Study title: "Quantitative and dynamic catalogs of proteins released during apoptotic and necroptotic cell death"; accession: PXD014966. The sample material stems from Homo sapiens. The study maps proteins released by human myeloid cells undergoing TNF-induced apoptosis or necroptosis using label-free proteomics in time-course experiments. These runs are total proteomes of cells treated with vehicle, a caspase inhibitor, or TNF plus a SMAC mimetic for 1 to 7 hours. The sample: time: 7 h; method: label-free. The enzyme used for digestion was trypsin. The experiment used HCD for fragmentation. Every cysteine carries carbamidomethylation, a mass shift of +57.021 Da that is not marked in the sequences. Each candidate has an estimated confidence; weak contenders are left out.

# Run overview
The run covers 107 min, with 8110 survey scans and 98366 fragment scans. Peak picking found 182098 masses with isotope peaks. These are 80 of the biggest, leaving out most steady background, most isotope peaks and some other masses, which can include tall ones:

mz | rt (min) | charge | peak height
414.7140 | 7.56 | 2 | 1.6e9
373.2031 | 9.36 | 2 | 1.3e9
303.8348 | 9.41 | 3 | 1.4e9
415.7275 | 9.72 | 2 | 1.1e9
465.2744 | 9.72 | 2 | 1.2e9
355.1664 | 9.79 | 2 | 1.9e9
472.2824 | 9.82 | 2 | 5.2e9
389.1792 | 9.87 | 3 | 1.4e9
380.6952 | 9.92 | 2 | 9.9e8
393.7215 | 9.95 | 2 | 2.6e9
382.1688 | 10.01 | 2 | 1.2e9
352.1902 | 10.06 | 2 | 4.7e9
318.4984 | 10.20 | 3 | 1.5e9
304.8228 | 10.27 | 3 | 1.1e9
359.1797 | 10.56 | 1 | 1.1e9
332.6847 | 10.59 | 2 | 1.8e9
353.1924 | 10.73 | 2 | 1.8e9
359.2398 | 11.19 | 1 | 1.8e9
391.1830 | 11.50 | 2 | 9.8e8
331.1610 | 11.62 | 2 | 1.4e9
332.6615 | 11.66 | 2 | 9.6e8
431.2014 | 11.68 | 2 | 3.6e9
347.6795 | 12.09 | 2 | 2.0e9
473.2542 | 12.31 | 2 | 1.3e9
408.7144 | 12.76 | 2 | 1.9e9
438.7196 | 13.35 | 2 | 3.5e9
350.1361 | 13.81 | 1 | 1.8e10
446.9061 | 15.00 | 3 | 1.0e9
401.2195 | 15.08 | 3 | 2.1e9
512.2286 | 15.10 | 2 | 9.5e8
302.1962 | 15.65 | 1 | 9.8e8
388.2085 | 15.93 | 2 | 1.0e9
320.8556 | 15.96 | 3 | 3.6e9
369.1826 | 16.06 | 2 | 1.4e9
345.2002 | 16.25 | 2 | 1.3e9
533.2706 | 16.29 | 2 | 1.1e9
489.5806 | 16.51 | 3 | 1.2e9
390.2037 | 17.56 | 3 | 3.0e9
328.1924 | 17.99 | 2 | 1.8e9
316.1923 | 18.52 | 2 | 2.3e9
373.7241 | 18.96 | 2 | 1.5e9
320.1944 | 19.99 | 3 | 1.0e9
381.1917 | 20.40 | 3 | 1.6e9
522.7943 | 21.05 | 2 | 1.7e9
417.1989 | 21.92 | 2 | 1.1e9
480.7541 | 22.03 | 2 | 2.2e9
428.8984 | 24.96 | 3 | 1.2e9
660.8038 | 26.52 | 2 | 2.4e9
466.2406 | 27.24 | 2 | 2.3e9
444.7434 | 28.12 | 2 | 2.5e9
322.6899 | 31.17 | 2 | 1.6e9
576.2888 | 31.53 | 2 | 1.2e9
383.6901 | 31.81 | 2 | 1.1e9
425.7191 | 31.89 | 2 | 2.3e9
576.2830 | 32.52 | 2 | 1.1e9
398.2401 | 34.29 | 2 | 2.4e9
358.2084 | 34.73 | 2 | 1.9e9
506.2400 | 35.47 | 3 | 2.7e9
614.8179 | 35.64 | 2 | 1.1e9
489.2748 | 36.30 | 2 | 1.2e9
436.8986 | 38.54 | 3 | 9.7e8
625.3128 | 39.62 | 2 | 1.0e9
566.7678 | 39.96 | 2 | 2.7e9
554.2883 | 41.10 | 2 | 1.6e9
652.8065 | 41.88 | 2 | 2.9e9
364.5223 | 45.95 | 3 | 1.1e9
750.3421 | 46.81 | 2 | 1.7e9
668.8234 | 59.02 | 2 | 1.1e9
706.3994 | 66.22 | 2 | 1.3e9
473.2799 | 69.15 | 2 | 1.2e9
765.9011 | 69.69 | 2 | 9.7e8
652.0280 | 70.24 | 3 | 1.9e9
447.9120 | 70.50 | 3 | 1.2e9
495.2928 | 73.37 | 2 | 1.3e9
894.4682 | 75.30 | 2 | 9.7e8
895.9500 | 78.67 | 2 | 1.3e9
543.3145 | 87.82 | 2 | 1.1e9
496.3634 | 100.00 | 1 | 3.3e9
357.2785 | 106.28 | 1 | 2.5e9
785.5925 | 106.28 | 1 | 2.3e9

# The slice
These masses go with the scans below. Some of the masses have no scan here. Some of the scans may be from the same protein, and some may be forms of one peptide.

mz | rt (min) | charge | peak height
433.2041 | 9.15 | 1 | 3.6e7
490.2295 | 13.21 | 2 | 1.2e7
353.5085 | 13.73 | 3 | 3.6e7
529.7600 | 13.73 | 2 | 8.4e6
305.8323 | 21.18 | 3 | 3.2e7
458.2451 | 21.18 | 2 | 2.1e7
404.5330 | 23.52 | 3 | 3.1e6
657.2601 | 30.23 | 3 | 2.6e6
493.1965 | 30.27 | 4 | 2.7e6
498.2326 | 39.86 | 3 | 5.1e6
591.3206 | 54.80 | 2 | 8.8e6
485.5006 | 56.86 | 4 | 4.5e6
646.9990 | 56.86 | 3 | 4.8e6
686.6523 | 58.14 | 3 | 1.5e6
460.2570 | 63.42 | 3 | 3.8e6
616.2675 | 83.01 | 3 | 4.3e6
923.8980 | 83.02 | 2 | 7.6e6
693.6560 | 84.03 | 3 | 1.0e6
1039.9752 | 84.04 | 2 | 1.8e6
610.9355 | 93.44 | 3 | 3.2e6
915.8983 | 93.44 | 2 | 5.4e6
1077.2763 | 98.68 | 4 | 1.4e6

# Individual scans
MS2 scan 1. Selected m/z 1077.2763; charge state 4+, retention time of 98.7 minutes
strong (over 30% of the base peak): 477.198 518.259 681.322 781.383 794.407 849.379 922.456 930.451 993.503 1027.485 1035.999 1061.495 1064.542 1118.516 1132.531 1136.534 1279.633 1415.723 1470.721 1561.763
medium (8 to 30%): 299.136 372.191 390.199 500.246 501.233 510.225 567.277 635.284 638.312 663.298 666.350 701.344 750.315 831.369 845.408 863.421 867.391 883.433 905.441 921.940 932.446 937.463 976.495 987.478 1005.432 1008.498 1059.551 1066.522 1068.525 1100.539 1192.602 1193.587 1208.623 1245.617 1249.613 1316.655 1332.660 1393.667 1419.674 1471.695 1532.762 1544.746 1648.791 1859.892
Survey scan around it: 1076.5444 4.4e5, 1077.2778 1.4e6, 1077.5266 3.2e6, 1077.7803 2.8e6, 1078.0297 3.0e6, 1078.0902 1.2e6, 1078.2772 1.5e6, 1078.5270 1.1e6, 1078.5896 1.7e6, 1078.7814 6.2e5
Top hit: WSPTYDVSSILTSIQSLLDEPNPNSPANSQAAQLYQENK - firm, 99%
Source protein: Ubiquitin-conjugating enzyme E2 A (UBE2A, P49459) (or a close relative)
Ions assigned:
internal PNS: 299.136
y3-H2O: 372.191
y3: 390.199
internal PTYD: 477.198
y4-H2O: 500.246
y4-NH3: 501.233
y4: 518.259
b5: 635.284
internal PTYDVS: 663.298
y5: 681.322
b6: 750.315
y14²⁺: 781.383
y6: 794.407
b7-H2O: 831.369
b7: 849.379
y7-NH3: 905.441
y17-NH3²⁺: 921.940
y17²⁺: 930.451
y18²⁺: 987.478
y8: 993.503
b9-H2O: 1005.432
y19-NH3²⁺: 1027.485
y19²⁺: 1035.999
y9: 1064.542
b10-H2O: 1118.516
b10: 1136.534
y10: 1192.602
b11: 1249.613
y11: 1279.633
b12-H2O: 1332.660
y12: 1393.667
b13-H2O: 1419.674
b14-H2O: 1532.762
y14-NH3: 1544.746
y14: 1561.763
y15: 1648.791
y17: 1859.892

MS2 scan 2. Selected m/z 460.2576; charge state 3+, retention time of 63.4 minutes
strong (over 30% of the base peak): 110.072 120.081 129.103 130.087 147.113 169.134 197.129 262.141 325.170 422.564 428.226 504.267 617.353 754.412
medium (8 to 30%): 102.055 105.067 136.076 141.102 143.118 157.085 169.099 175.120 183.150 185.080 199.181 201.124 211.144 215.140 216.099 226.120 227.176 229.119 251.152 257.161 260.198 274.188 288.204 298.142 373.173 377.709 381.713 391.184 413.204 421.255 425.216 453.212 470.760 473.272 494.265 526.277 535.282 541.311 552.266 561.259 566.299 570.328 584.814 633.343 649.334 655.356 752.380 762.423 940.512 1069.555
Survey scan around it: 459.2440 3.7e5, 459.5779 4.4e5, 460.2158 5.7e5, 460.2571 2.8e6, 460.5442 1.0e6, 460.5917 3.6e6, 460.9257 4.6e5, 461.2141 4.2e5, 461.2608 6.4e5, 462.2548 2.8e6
Top hit: LPVESVHILEDK - firm, 99%
Source protein: Mitotic checkpoint serine/threonine-protein kinase BUB1 (BUB1, O43683)
Ions assigned:
imm E: 102.055
imm H: 110.072
y1-H2O: 129.103
y1-NH3: 130.087
y1: 147.113
internal PV-CO: 169.134
a2: 183.150
internal PV: 197.129
internal IL-CO: 199.181
internal VE-CO: 201.124
b2: 211.144
internal IL: 227.176
internal VE: 229.119
internal HI: 251.152
y2: 262.141
y3-H2O: 373.173
y6²⁺: 377.709
b7²⁺: 381.713
y3: 391.184
internal PVES: 413.204
y11³⁺: 422.564
internal ESVH: 453.212
y8²⁺: 470.760
y4: 504.267
y9²⁺: 535.282
y10²⁺: 584.814
y5: 617.353
y11²⁺: 633.343
internal PVESVH: 649.334
y6: 754.412
b7: 762.423
y8: 940.512
y9: 1069.555

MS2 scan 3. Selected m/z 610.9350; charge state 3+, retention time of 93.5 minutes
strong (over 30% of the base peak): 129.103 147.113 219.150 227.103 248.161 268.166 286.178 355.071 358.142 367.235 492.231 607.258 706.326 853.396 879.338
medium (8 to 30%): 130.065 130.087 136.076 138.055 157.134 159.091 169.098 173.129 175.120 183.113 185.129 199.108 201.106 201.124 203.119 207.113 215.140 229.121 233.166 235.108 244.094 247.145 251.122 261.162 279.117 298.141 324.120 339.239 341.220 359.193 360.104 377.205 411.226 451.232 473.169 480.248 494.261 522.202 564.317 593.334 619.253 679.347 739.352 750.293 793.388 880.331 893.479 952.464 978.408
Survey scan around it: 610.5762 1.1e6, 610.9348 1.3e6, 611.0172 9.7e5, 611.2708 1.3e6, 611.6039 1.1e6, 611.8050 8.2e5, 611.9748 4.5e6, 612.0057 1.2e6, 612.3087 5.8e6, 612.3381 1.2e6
Top hit: FMQDPMEVFVDDETK - firm, 99%
Source protein: ATP-dependent RNA helicase DDX39A (DDX39A, O00148)
Ions assigned:
y1-H2O: 129.103
y1-NH3: 130.087
y1: 147.113
y2: 248.161
a2: 251.122
b2: 279.117
internal PME: 358.142
y3-H2O: 359.193
internal DDE: 360.104
y3: 377.205
internal DPME: 473.169
y4: 492.231
b4: 522.202
y5: 607.258
b5: 619.253
y6: 706.326
b6: 750.293
y7: 853.396
b7: 879.338
y8: 952.464
b8: 978.408

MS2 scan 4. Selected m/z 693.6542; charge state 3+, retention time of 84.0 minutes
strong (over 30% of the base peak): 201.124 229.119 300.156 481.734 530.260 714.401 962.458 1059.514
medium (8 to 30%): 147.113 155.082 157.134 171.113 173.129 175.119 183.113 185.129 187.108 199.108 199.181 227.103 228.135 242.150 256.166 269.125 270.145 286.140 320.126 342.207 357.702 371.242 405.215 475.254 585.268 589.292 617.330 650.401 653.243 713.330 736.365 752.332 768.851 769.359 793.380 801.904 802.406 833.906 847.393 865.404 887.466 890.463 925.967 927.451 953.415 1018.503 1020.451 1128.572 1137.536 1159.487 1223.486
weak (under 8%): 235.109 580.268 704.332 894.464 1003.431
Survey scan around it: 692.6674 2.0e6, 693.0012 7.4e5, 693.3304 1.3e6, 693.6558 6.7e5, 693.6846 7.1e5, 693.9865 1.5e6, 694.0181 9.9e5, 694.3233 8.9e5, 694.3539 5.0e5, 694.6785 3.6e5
Top hit: LGDFFGDPGNPPEFNPSGSK - firm, 99%
Source protein: General transcription factor IIH subunit 3 (GTF2H3, Q13889)
Ions assigned:
y1: 147.113
b2: 171.113
internal PGN: 269.125
b3: 286.140
internal GDF: 320.126
y5: 475.254
y9²⁺: 481.734
y10²⁺: 530.260
internal PPEFN: 585.268
y6: 589.292
y7: 736.365
b7: 752.332
y8-H2O: 847.393
y8: 865.404
y9: 962.458
b10: 1020.451
y10: 1059.514

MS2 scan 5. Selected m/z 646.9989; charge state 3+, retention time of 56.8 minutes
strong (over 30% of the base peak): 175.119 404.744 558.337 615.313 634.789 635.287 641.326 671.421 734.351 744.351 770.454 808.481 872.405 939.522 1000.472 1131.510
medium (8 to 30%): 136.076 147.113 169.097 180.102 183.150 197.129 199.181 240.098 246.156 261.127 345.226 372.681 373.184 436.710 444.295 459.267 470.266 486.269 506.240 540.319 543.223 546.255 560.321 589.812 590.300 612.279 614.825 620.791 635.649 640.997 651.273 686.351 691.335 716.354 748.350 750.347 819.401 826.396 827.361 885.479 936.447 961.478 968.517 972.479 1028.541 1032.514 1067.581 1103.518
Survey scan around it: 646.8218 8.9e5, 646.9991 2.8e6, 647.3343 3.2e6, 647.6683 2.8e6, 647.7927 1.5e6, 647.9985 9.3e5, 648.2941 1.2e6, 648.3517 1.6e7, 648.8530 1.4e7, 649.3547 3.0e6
Top hit: RSELEEQQMHLNVGLR - firm, 99%
Source protein: Cytoplasmic dynein 1 heavy chain 1 (DYNC1H1, Q14204)
Ions assigned:
y1: 175.119
y3: 345.226
b6²⁺: 372.681
b3: 373.184
y7²⁺: 404.744
b7²⁺: 436.710
y4: 444.295
y8²⁺: 470.266
b4: 486.269
y5: 558.337
y10-NH3²⁺: 589.812
b5: 615.313
b10²⁺: 634.789
parent-H2O³⁺: 640.997
parent-NH3³⁺: 641.326
y6: 671.421
b11²⁺: 691.335
a6: 716.354
b6: 744.351
b12²⁺: 748.350
y7: 808.481
b14²⁺: 826.396
b7: 872.405
y8: 939.522
a8: 972.479
b8: 1000.472
y9: 1067.581
a9: 1103.518
b9: 1131.510
Probable second peptide in the scan: EGM(ox)NIVEAMER (2+, m/z 647.79): y4 506.240, y5 635.287, y6 734.351, y8 961.478

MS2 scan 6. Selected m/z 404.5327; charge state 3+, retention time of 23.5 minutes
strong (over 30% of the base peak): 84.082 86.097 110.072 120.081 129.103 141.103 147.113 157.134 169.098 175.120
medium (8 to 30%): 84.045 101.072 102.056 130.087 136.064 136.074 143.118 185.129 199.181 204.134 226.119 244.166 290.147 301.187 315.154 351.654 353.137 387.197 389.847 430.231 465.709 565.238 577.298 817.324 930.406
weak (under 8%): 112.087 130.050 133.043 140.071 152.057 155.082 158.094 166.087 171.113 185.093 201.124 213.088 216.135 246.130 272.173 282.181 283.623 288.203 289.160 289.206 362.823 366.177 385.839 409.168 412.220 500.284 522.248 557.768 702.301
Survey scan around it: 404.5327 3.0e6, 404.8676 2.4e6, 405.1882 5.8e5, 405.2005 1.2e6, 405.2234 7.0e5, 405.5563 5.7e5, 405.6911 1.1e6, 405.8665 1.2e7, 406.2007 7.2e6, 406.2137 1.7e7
Top hit: PAILDHCSGNK - firm, 99%
Source protein: Actin-related protein 8 (ACTR8, Q9H981)
Ions assigned:
imm K-NH3: 84.082
imm L/I: 86.097
imm H: 110.072
y1-H2O: 129.103
y1-NH3: 130.087
imm C(cam): 133.043
a2: 141.103
y1: 147.113
b2: 169.098
b3: 282.181
y6²⁺: 351.654
internal LDH: 366.177
y4-H2O: 387.197
y7²⁺: 409.168
y8²⁺: 465.709
y9²⁺: 522.248
y10²⁺: 557.768
y5: 565.238
y6: 702.301
y7: 817.324
y8: 930.406

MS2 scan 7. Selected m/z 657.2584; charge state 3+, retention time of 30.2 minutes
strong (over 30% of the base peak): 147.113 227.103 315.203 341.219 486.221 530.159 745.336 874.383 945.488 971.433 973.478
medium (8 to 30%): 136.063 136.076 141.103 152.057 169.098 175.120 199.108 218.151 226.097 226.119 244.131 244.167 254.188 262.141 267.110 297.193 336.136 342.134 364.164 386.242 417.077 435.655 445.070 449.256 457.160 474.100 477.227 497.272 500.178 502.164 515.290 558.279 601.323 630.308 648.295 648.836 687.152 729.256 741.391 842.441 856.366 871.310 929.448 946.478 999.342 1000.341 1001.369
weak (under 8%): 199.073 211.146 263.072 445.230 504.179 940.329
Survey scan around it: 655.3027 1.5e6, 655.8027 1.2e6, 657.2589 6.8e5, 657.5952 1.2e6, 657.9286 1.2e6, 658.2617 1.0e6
Top hit: LPEHPEGGEPEDDEAPAK plus an iron(III) ion in place of three protons (+52.911 Da), site not determined - good, 90%
Source protein: Cell growth-regulating nucleolar protein (LYAR, Q9NX58)
Ions assigned:
internal AP-CO: 141.103
y1: 147.113
internal AP: 169.098
internal PE-CO: 199.108
b2: 211.146
y2: 218.151
internal PE: 227.103
y3-H2O: 297.193
y3: 315.203
internal PED: 342.134
y7-H2O²⁺: 364.164
y4: 386.242
internal PE(fe)H: 417.077
b8²⁺: 435.655
internal PEDD: 457.160
y9²⁺: 486.221
y5-H2O: 497.272
b9²⁺: 500.178
a4: 502.164
y5: 515.290
b4: 530.159
y6: 630.308
y7: 745.336
y8-H2O: 856.366
y16-H2O²⁺: 871.310
y8: 874.383
y9: 971.433
b9: 999.342
b9 M+1: 1000.341

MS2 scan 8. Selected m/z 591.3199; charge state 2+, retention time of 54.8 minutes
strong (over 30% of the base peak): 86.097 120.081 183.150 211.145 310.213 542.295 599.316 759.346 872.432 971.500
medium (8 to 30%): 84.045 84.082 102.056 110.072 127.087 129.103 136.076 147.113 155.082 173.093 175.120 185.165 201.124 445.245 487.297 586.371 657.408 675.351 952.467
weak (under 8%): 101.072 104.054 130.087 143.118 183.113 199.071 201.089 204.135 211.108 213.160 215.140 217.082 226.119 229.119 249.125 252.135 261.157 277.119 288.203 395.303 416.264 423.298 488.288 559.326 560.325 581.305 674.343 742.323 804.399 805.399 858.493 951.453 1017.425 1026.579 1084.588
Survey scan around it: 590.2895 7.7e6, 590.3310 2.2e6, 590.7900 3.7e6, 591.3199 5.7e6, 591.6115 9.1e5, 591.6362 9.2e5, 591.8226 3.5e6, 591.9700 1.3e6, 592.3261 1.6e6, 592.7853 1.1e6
Top hit: PLVLCGPPGSGK - firm, 99%
Source protein: Cytoplasmic dynein 1 heavy chain 1 (DYNC1H1, Q14204)
Ions assigned:
imm K-NH3: 84.082
imm L/I: 86.097
internal GP-CO: 127.087
y1-H2O: 129.103
y1-NH3: 130.087
y1: 147.113
internal GP: 155.082
a2: 183.150
internal LV-CO: 185.165
y2: 204.135
b2: 211.145
internal LV: 213.160
internal GPP: 252.135
b3: 310.213
a4: 395.303
b4: 423.298
y5: 445.245
y6: 542.295
y7-H2O: 581.305
y7: 599.316
y8-NH3: 742.323
y8: 759.346
y9: 872.432
y10: 971.500
y11: 1084.588

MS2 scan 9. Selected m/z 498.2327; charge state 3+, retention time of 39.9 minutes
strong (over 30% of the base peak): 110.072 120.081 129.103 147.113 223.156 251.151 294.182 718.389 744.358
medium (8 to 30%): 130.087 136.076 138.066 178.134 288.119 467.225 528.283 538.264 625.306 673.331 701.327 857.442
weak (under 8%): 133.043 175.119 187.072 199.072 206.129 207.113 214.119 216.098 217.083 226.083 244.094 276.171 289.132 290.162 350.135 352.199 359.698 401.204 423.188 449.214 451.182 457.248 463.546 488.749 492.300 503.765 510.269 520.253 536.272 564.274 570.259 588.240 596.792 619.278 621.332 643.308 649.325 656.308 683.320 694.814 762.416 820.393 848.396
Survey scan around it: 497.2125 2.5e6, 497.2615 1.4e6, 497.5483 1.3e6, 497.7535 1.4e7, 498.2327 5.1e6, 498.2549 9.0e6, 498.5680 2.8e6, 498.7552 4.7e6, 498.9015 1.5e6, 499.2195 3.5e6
Top hit: NEGGECKPEGLFR - firm, 99%
Source protein: Mitotic checkpoint serine/threonine-protein kinase BUB1 (BUB1, O43683)
Ions assigned:
imm F: 120.081
imm C(cam): 133.043
y1: 175.119
a2: 216.098
b2-H2O: 226.083
b2: 244.094
y6²⁺: 359.698
y4: 492.300
y8²⁺: 503.765
y10²⁺: 596.792
y5: 621.332
y11²⁺: 625.306
y6: 718.389
Probable second peptide in the scan: HLTDAYFK (2+, m/z 497.75): y1 147.113, b2 251.151, y2 294.182, b3 352.199, y3 457.248, b4 467.225, y4 528.283, b5 538.264, y5 643.308, b6 701.327, y6 744.358, b7 848.396, y7 857.442

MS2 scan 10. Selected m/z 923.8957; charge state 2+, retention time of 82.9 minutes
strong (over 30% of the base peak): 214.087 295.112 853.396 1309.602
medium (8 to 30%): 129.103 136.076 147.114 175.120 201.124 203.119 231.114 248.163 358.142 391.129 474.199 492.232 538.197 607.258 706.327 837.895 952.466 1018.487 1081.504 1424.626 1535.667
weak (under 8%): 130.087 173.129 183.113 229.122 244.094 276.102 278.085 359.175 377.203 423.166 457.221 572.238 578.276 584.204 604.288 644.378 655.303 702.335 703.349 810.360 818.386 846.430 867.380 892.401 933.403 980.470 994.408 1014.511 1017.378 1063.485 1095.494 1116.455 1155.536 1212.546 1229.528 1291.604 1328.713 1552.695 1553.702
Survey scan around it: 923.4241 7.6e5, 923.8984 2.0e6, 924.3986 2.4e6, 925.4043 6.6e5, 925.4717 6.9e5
Relative to scan 3, the neutral mass is about 15.99 Da heavier. Recurring here: that scan's y1, y2, y3, y4, y5, y6, y7 and y8. Shifted by that mass: that scan's b2 to 295.112, b4 to 538.197, b8 to 994.408.
Top hit: FM(ox)QDPMEVFVDDETK - firm, 99%
Source protein: ATP-dependent RNA helicase DDX39A (DDX39A, O00148)
Ions assigned:
y1-H2O: 129.103
y1-NH3: 130.087
y1: 147.114
b2-CH4SO: 231.114
internal QD: 244.094
y2: 248.163
internal M(ox)Q: 276.102
b2: 295.112
internal PME: 358.142
b3-CH4SO: 359.175
y3: 377.203
internal M(ox)QD: 391.129
b3: 423.166
b4-CH4SO: 474.199
y4: 492.232
b4: 538.197
y5: 607.258
y11²⁺: 655.303
internal PMEVFV: 703.349
y6: 706.327
y7: 853.396
y8: 952.466
b8: 994.408
y9-H2O: 1063.485
y9: 1081.504
y10: 1212.546
y11-H2O: 1291.604
y11: 1309.602
y12: 1424.626
y13-NH3: 1535.667
y13: 1552.695
y13 M+1: 1553.702

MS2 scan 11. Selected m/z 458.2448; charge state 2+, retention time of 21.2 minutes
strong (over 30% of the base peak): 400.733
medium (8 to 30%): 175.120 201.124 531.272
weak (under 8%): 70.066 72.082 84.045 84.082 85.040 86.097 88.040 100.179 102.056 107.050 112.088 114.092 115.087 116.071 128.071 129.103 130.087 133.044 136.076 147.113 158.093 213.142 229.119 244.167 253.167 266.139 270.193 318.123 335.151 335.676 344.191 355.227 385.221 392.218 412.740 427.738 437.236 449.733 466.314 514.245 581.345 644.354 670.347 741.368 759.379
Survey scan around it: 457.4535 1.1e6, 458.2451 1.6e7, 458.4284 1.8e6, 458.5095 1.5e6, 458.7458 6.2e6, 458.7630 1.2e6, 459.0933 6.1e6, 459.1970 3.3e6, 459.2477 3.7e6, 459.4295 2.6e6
Top hit: DIRPVCR - firm, 99%
Source protein: ATP-dependent RNA helicase DDX39A (DDX39A, O00148)
Ions assigned:
imm P: 70.066
imm V: 72.082
imm L/I: 86.097
a1: 88.040
imm R-NH3: 112.088
imm C(cam): 133.044
y1-NH3: 158.093
y1: 175.120
a2: 201.124
b2: 229.119
y4²⁺: 266.139
internal IR: 270.193
y2-NH3: 318.123
y2: 335.151
y5-NH3²⁺: 335.676
y5²⁺: 344.191
b3: 385.221
y6-NH3²⁺: 392.218
y6²⁺: 400.733
parent-NH3²⁺: 449.733
internal IRPV: 466.314
y4-NH3: 514.245
y4: 531.272
b5: 581.345
y5-NH3: 670.347
b6: 741.368

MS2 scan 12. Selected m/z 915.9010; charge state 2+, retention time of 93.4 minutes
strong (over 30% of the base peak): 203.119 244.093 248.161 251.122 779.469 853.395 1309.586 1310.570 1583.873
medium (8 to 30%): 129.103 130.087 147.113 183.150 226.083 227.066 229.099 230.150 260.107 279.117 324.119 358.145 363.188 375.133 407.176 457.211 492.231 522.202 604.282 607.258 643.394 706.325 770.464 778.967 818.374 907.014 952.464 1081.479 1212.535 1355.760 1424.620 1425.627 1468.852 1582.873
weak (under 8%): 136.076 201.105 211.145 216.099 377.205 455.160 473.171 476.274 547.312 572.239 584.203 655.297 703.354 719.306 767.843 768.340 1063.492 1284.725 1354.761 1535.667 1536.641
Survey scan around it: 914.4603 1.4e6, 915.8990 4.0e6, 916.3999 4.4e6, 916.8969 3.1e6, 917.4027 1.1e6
Same neutral mass as scan 3, in a different charge state and at about the same time. Shared peaks include scan 3's y1, y2, y3, y4, y5, y6, y7 and y8.
Top hit: FMQDPMEVFVDDETK - firm, 99%
Source protein: ATP-dependent RNA helicase DDX39A (DDX39A, O00148)
Ions assigned:
y1-H2O: 129.103
y1-NH3: 130.087
y1: 147.113
internal PM-CO: 201.105
internal QD-CO: 216.099
internal PM: 229.099
y2-H2O: 230.150
internal QD: 244.093
y2: 248.161
a2: 251.122
internal MQ: 260.107
b2: 279.117
internal PME: 358.145
internal MQD: 375.133
y3: 377.205
b3: 407.176
internal PMEV: 457.211
internal DPME: 473.171
y4: 492.231
b4: 522.202
internal PMEVF: 604.282
y5: 607.258
internal PMEVFV: 703.354
y6: 706.325
y13-H2O²⁺: 767.843
y13-NH3²⁺: 768.340
y7: 853.395
y8: 952.464
y9-H2O: 1063.492
y12: 1424.620
y12 M+1: 1425.627
y13-NH3: 1535.667

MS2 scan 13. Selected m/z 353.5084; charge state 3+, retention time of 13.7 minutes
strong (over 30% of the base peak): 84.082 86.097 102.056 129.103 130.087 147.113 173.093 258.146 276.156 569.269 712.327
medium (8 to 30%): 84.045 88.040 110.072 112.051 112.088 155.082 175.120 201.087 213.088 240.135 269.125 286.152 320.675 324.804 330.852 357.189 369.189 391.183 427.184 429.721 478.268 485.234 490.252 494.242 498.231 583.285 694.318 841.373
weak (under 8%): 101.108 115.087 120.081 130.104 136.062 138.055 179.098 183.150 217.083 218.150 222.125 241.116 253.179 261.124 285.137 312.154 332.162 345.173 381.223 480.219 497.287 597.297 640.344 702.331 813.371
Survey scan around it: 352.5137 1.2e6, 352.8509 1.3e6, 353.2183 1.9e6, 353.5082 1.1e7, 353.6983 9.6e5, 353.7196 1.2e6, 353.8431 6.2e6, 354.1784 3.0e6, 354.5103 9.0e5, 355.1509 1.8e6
Top hit: AERPDVDEK - firm, 99%
Source protein: Cytoplasmic dynein 1 heavy chain 1 (DYNC1H1, Q14204)
Ions assigned:
imm E-H2O: 84.045
imm K-NH3: 84.082
imm D: 88.040
imm K: 101.108
imm E: 102.056
imm R-NH3: 112.088
y1-H2O: 129.103
y1-NH3: 130.087
y1-H2O M+1: 130.104
y1: 147.113
a2: 173.093
b3²⁺: 179.098
b2: 201.087
y2-H2O: 258.146
y2: 276.156
b5²⁺: 285.137
internal PDV: 312.154
b3: 357.189
internal RPD: 369.189
y3: 391.183
internal PDVD: 427.184
y7²⁺: 429.721
y8-H2O²⁺: 485.234
y4: 490.252
y8²⁺: 494.242
internal ERPD: 498.231
b5: 569.269
y6: 702.331

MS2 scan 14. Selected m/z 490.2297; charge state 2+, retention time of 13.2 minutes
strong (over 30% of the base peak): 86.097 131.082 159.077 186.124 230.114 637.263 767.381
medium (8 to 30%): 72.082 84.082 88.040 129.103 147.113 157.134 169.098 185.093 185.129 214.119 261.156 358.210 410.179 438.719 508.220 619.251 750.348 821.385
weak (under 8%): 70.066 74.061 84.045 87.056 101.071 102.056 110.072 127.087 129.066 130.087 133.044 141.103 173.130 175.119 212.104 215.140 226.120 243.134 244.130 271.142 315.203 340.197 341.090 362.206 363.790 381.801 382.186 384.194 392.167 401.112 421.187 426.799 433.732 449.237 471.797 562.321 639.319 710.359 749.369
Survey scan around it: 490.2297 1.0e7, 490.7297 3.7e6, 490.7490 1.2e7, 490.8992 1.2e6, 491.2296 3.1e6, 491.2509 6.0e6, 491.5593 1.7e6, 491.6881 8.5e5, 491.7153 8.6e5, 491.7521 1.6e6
Top hit: SAAIESCNK - firm, 99%
Source protein: Peptidyl-prolyl cis-trans isomerase FKBP4 (FKBP4, Q02790)
Ions assigned:
imm E-H2O: 84.045
imm K-NH3: 84.082
imm L/I: 86.097
imm N: 87.056
imm E: 102.056
y1-H2O: 129.103
y1-NH3: 130.087
a2: 131.082
imm C(cam): 133.044
y1: 147.113
internal AI-CO: 157.134
b2: 159.077
internal AI: 185.129
b3-H2O: 212.104
internal IE-CO: 215.140
b3: 230.114
internal IE: 243.134
y2-NH3: 244.130
y2: 261.156
y3: 421.187
y4: 508.220
y5-H2O: 619.251
y5: 637.263
y6: 750.348
y7: 821.385

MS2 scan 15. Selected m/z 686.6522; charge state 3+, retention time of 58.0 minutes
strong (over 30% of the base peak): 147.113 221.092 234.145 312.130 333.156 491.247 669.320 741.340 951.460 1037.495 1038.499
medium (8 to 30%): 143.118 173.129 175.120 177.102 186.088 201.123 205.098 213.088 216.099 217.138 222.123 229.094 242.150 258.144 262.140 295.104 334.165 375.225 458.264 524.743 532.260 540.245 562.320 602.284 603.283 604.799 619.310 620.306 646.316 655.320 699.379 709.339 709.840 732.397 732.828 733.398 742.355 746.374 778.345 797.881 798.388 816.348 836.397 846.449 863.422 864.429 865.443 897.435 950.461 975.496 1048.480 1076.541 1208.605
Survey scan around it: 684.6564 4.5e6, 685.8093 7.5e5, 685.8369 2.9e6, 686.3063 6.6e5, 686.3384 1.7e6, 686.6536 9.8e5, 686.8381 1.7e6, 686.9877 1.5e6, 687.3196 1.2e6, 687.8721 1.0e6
Top hit: FGQMLGSNM(ox)TEFHSQISK - firm, 99%
Source protein: Cytoplasmic dynein 1 heavy chain 1 (DYNC1H1, Q14204)
Ions assigned:
y1: 147.113
a2: 177.102
b2: 205.098
y2: 234.145
internal LGS: 258.144
b3: 333.156
y4-NH3: 458.264
y5: 562.320
y10-H2O²⁺: 603.283
y11²⁺: 669.320
y6: 699.379
y13-CH4SO²⁺: 709.339
y13-CH4SO²⁺ M+1: 709.840
y13-NH3²⁺: 732.828
y13²⁺: 741.340
y14²⁺: 797.881
y14²⁺ M+1: 798.388
y7: 846.449
y8: 975.496
y9: 1076.541

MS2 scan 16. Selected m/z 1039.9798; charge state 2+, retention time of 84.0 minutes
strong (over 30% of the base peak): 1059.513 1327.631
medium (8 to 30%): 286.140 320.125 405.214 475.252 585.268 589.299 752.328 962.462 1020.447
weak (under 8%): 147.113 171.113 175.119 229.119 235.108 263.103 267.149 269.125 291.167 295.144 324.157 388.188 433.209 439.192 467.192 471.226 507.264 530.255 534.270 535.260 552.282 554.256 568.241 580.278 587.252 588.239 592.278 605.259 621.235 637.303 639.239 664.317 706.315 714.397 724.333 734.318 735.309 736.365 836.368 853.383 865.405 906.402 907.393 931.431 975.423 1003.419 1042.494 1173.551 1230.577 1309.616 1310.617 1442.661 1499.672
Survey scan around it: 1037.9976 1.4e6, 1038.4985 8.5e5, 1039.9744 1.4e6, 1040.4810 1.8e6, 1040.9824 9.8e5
The same neutral mass as scan 4, in a different charge state and at about the same time. Recurring here: scan 4's y1, y5, y6, y7, y8, y9, y10 and y10²⁺.
Top hit: LGDFFGDPGNPPEFNPSGSK - firm, 99%
Source protein: General transcription factor IIH subunit 3 (GTF2H3, Q13889)
Ions assigned:
y1: 147.113
b2: 171.113
internal DF-CO: 235.108
internal DF: 263.103
internal FF-CO: 267.149
internal PGN: 269.125
b3: 286.140
y3: 291.167
internal FF: 295.144
internal GDF: 320.125
internal PPE: 324.157
a4: 405.214
b4: 433.209
internal GDFF: 467.192
internal PPEF: 471.226
y5: 475.252
y10²⁺: 530.255
a5: 552.282
b5: 580.278
internal PPEFN: 585.268
y6: 589.299
internal PGNPPE: 592.278
b6: 637.303
y13²⁺: 664.317
a7: 724.333
b7-H2O: 734.318
y7: 736.365
b7: 752.328
y8: 865.405
b9: 906.402
y9: 962.462
b10-NH3: 1003.419
b10: 1020.447
y10-NH3: 1042.494
y10: 1059.513
y11: 1173.551
y12: 1230.577
y13-H2O: 1309.616
y13: 1327.631
y14: 1442.661
y15: 1499.672

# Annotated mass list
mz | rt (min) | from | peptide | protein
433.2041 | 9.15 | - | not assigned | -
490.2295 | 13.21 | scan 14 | SAAIESCNK | FKBP4
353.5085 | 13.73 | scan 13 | AERPDVDEK | DYNC1H1
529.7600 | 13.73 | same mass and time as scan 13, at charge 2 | AERPDVDEK | DYNC1H1
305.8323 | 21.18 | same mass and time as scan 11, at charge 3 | DIRPVCR | DDX39A
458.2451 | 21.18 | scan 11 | DIRPVCR | DDX39A
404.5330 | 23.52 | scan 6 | PAILDHCSGNK | ACTR8
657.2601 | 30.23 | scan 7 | LPEHPEGGEPEDDEAPAK, carrying an iron(III) ion in place of three protons (+52.911 Da) at an undetermined site | LYAR
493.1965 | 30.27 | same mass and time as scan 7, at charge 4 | LPEHPEGGEPEDDEAPAK with an iron(III) ion in place of three protons (+52.911 Da) (unlocalised) | LYAR
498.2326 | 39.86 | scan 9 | NEGGECKPEGLFR | BUB1
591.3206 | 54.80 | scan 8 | PLVLCGPPGSGK | DYNC1H1
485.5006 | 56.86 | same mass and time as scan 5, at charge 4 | RSELEEQQMHLNVGLR | DYNC1H1
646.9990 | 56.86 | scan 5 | RSELEEQQMHLNVGLR | DYNC1H1
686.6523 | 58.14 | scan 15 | FGQMLGSNM(ox)TEFHSQISK | DYNC1H1
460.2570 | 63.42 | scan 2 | LPVESVHILEDK | BUB1
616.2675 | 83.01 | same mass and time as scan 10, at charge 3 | FM(ox)QDPMEVFVDDETK | DDX39A
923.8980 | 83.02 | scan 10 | FM(ox)QDPMEVFVDDETK | DDX39A
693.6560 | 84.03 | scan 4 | LGDFFGDPGNPPEFNPSGSK | GTF2H3
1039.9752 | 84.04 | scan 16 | LGDFFGDPGNPPEFNPSGSK | GTF2H3
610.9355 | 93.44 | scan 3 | FMQDPMEVFVDDETK | DDX39A
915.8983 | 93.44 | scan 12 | FMQDPMEVFVDDETK | DDX39A
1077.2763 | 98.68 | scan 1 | WSPTYDVSSILTSIQSLLDEPNPNSPANSQAAQLYQENK | UBE2A (or a close relative)

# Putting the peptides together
- Scans 2 and 9: 2 peptides of Mitotic checkpoint serine/threonine-protein kinase BUB1 (BUB1, O43683). These scans cover residues 614-625 and 1008-1020 of its 1085 residues.
- Scans 3, 10, 11 and 12: 2 peptides of ATP-dependent RNA helicase DDX39A (DDX39A, O00148). These scans cover residues 233-239 and 241-255 of its 427 residues.
- Scans 5, 8, 13 and 15: 4 peptides of Cytoplasmic dynein 1 heavy chain 1 (DYNC1H1, Q14204). These scans cover residues 1131-1148, 2590-2601, 3191-3206 and 3719-3727 of its 4646 residues.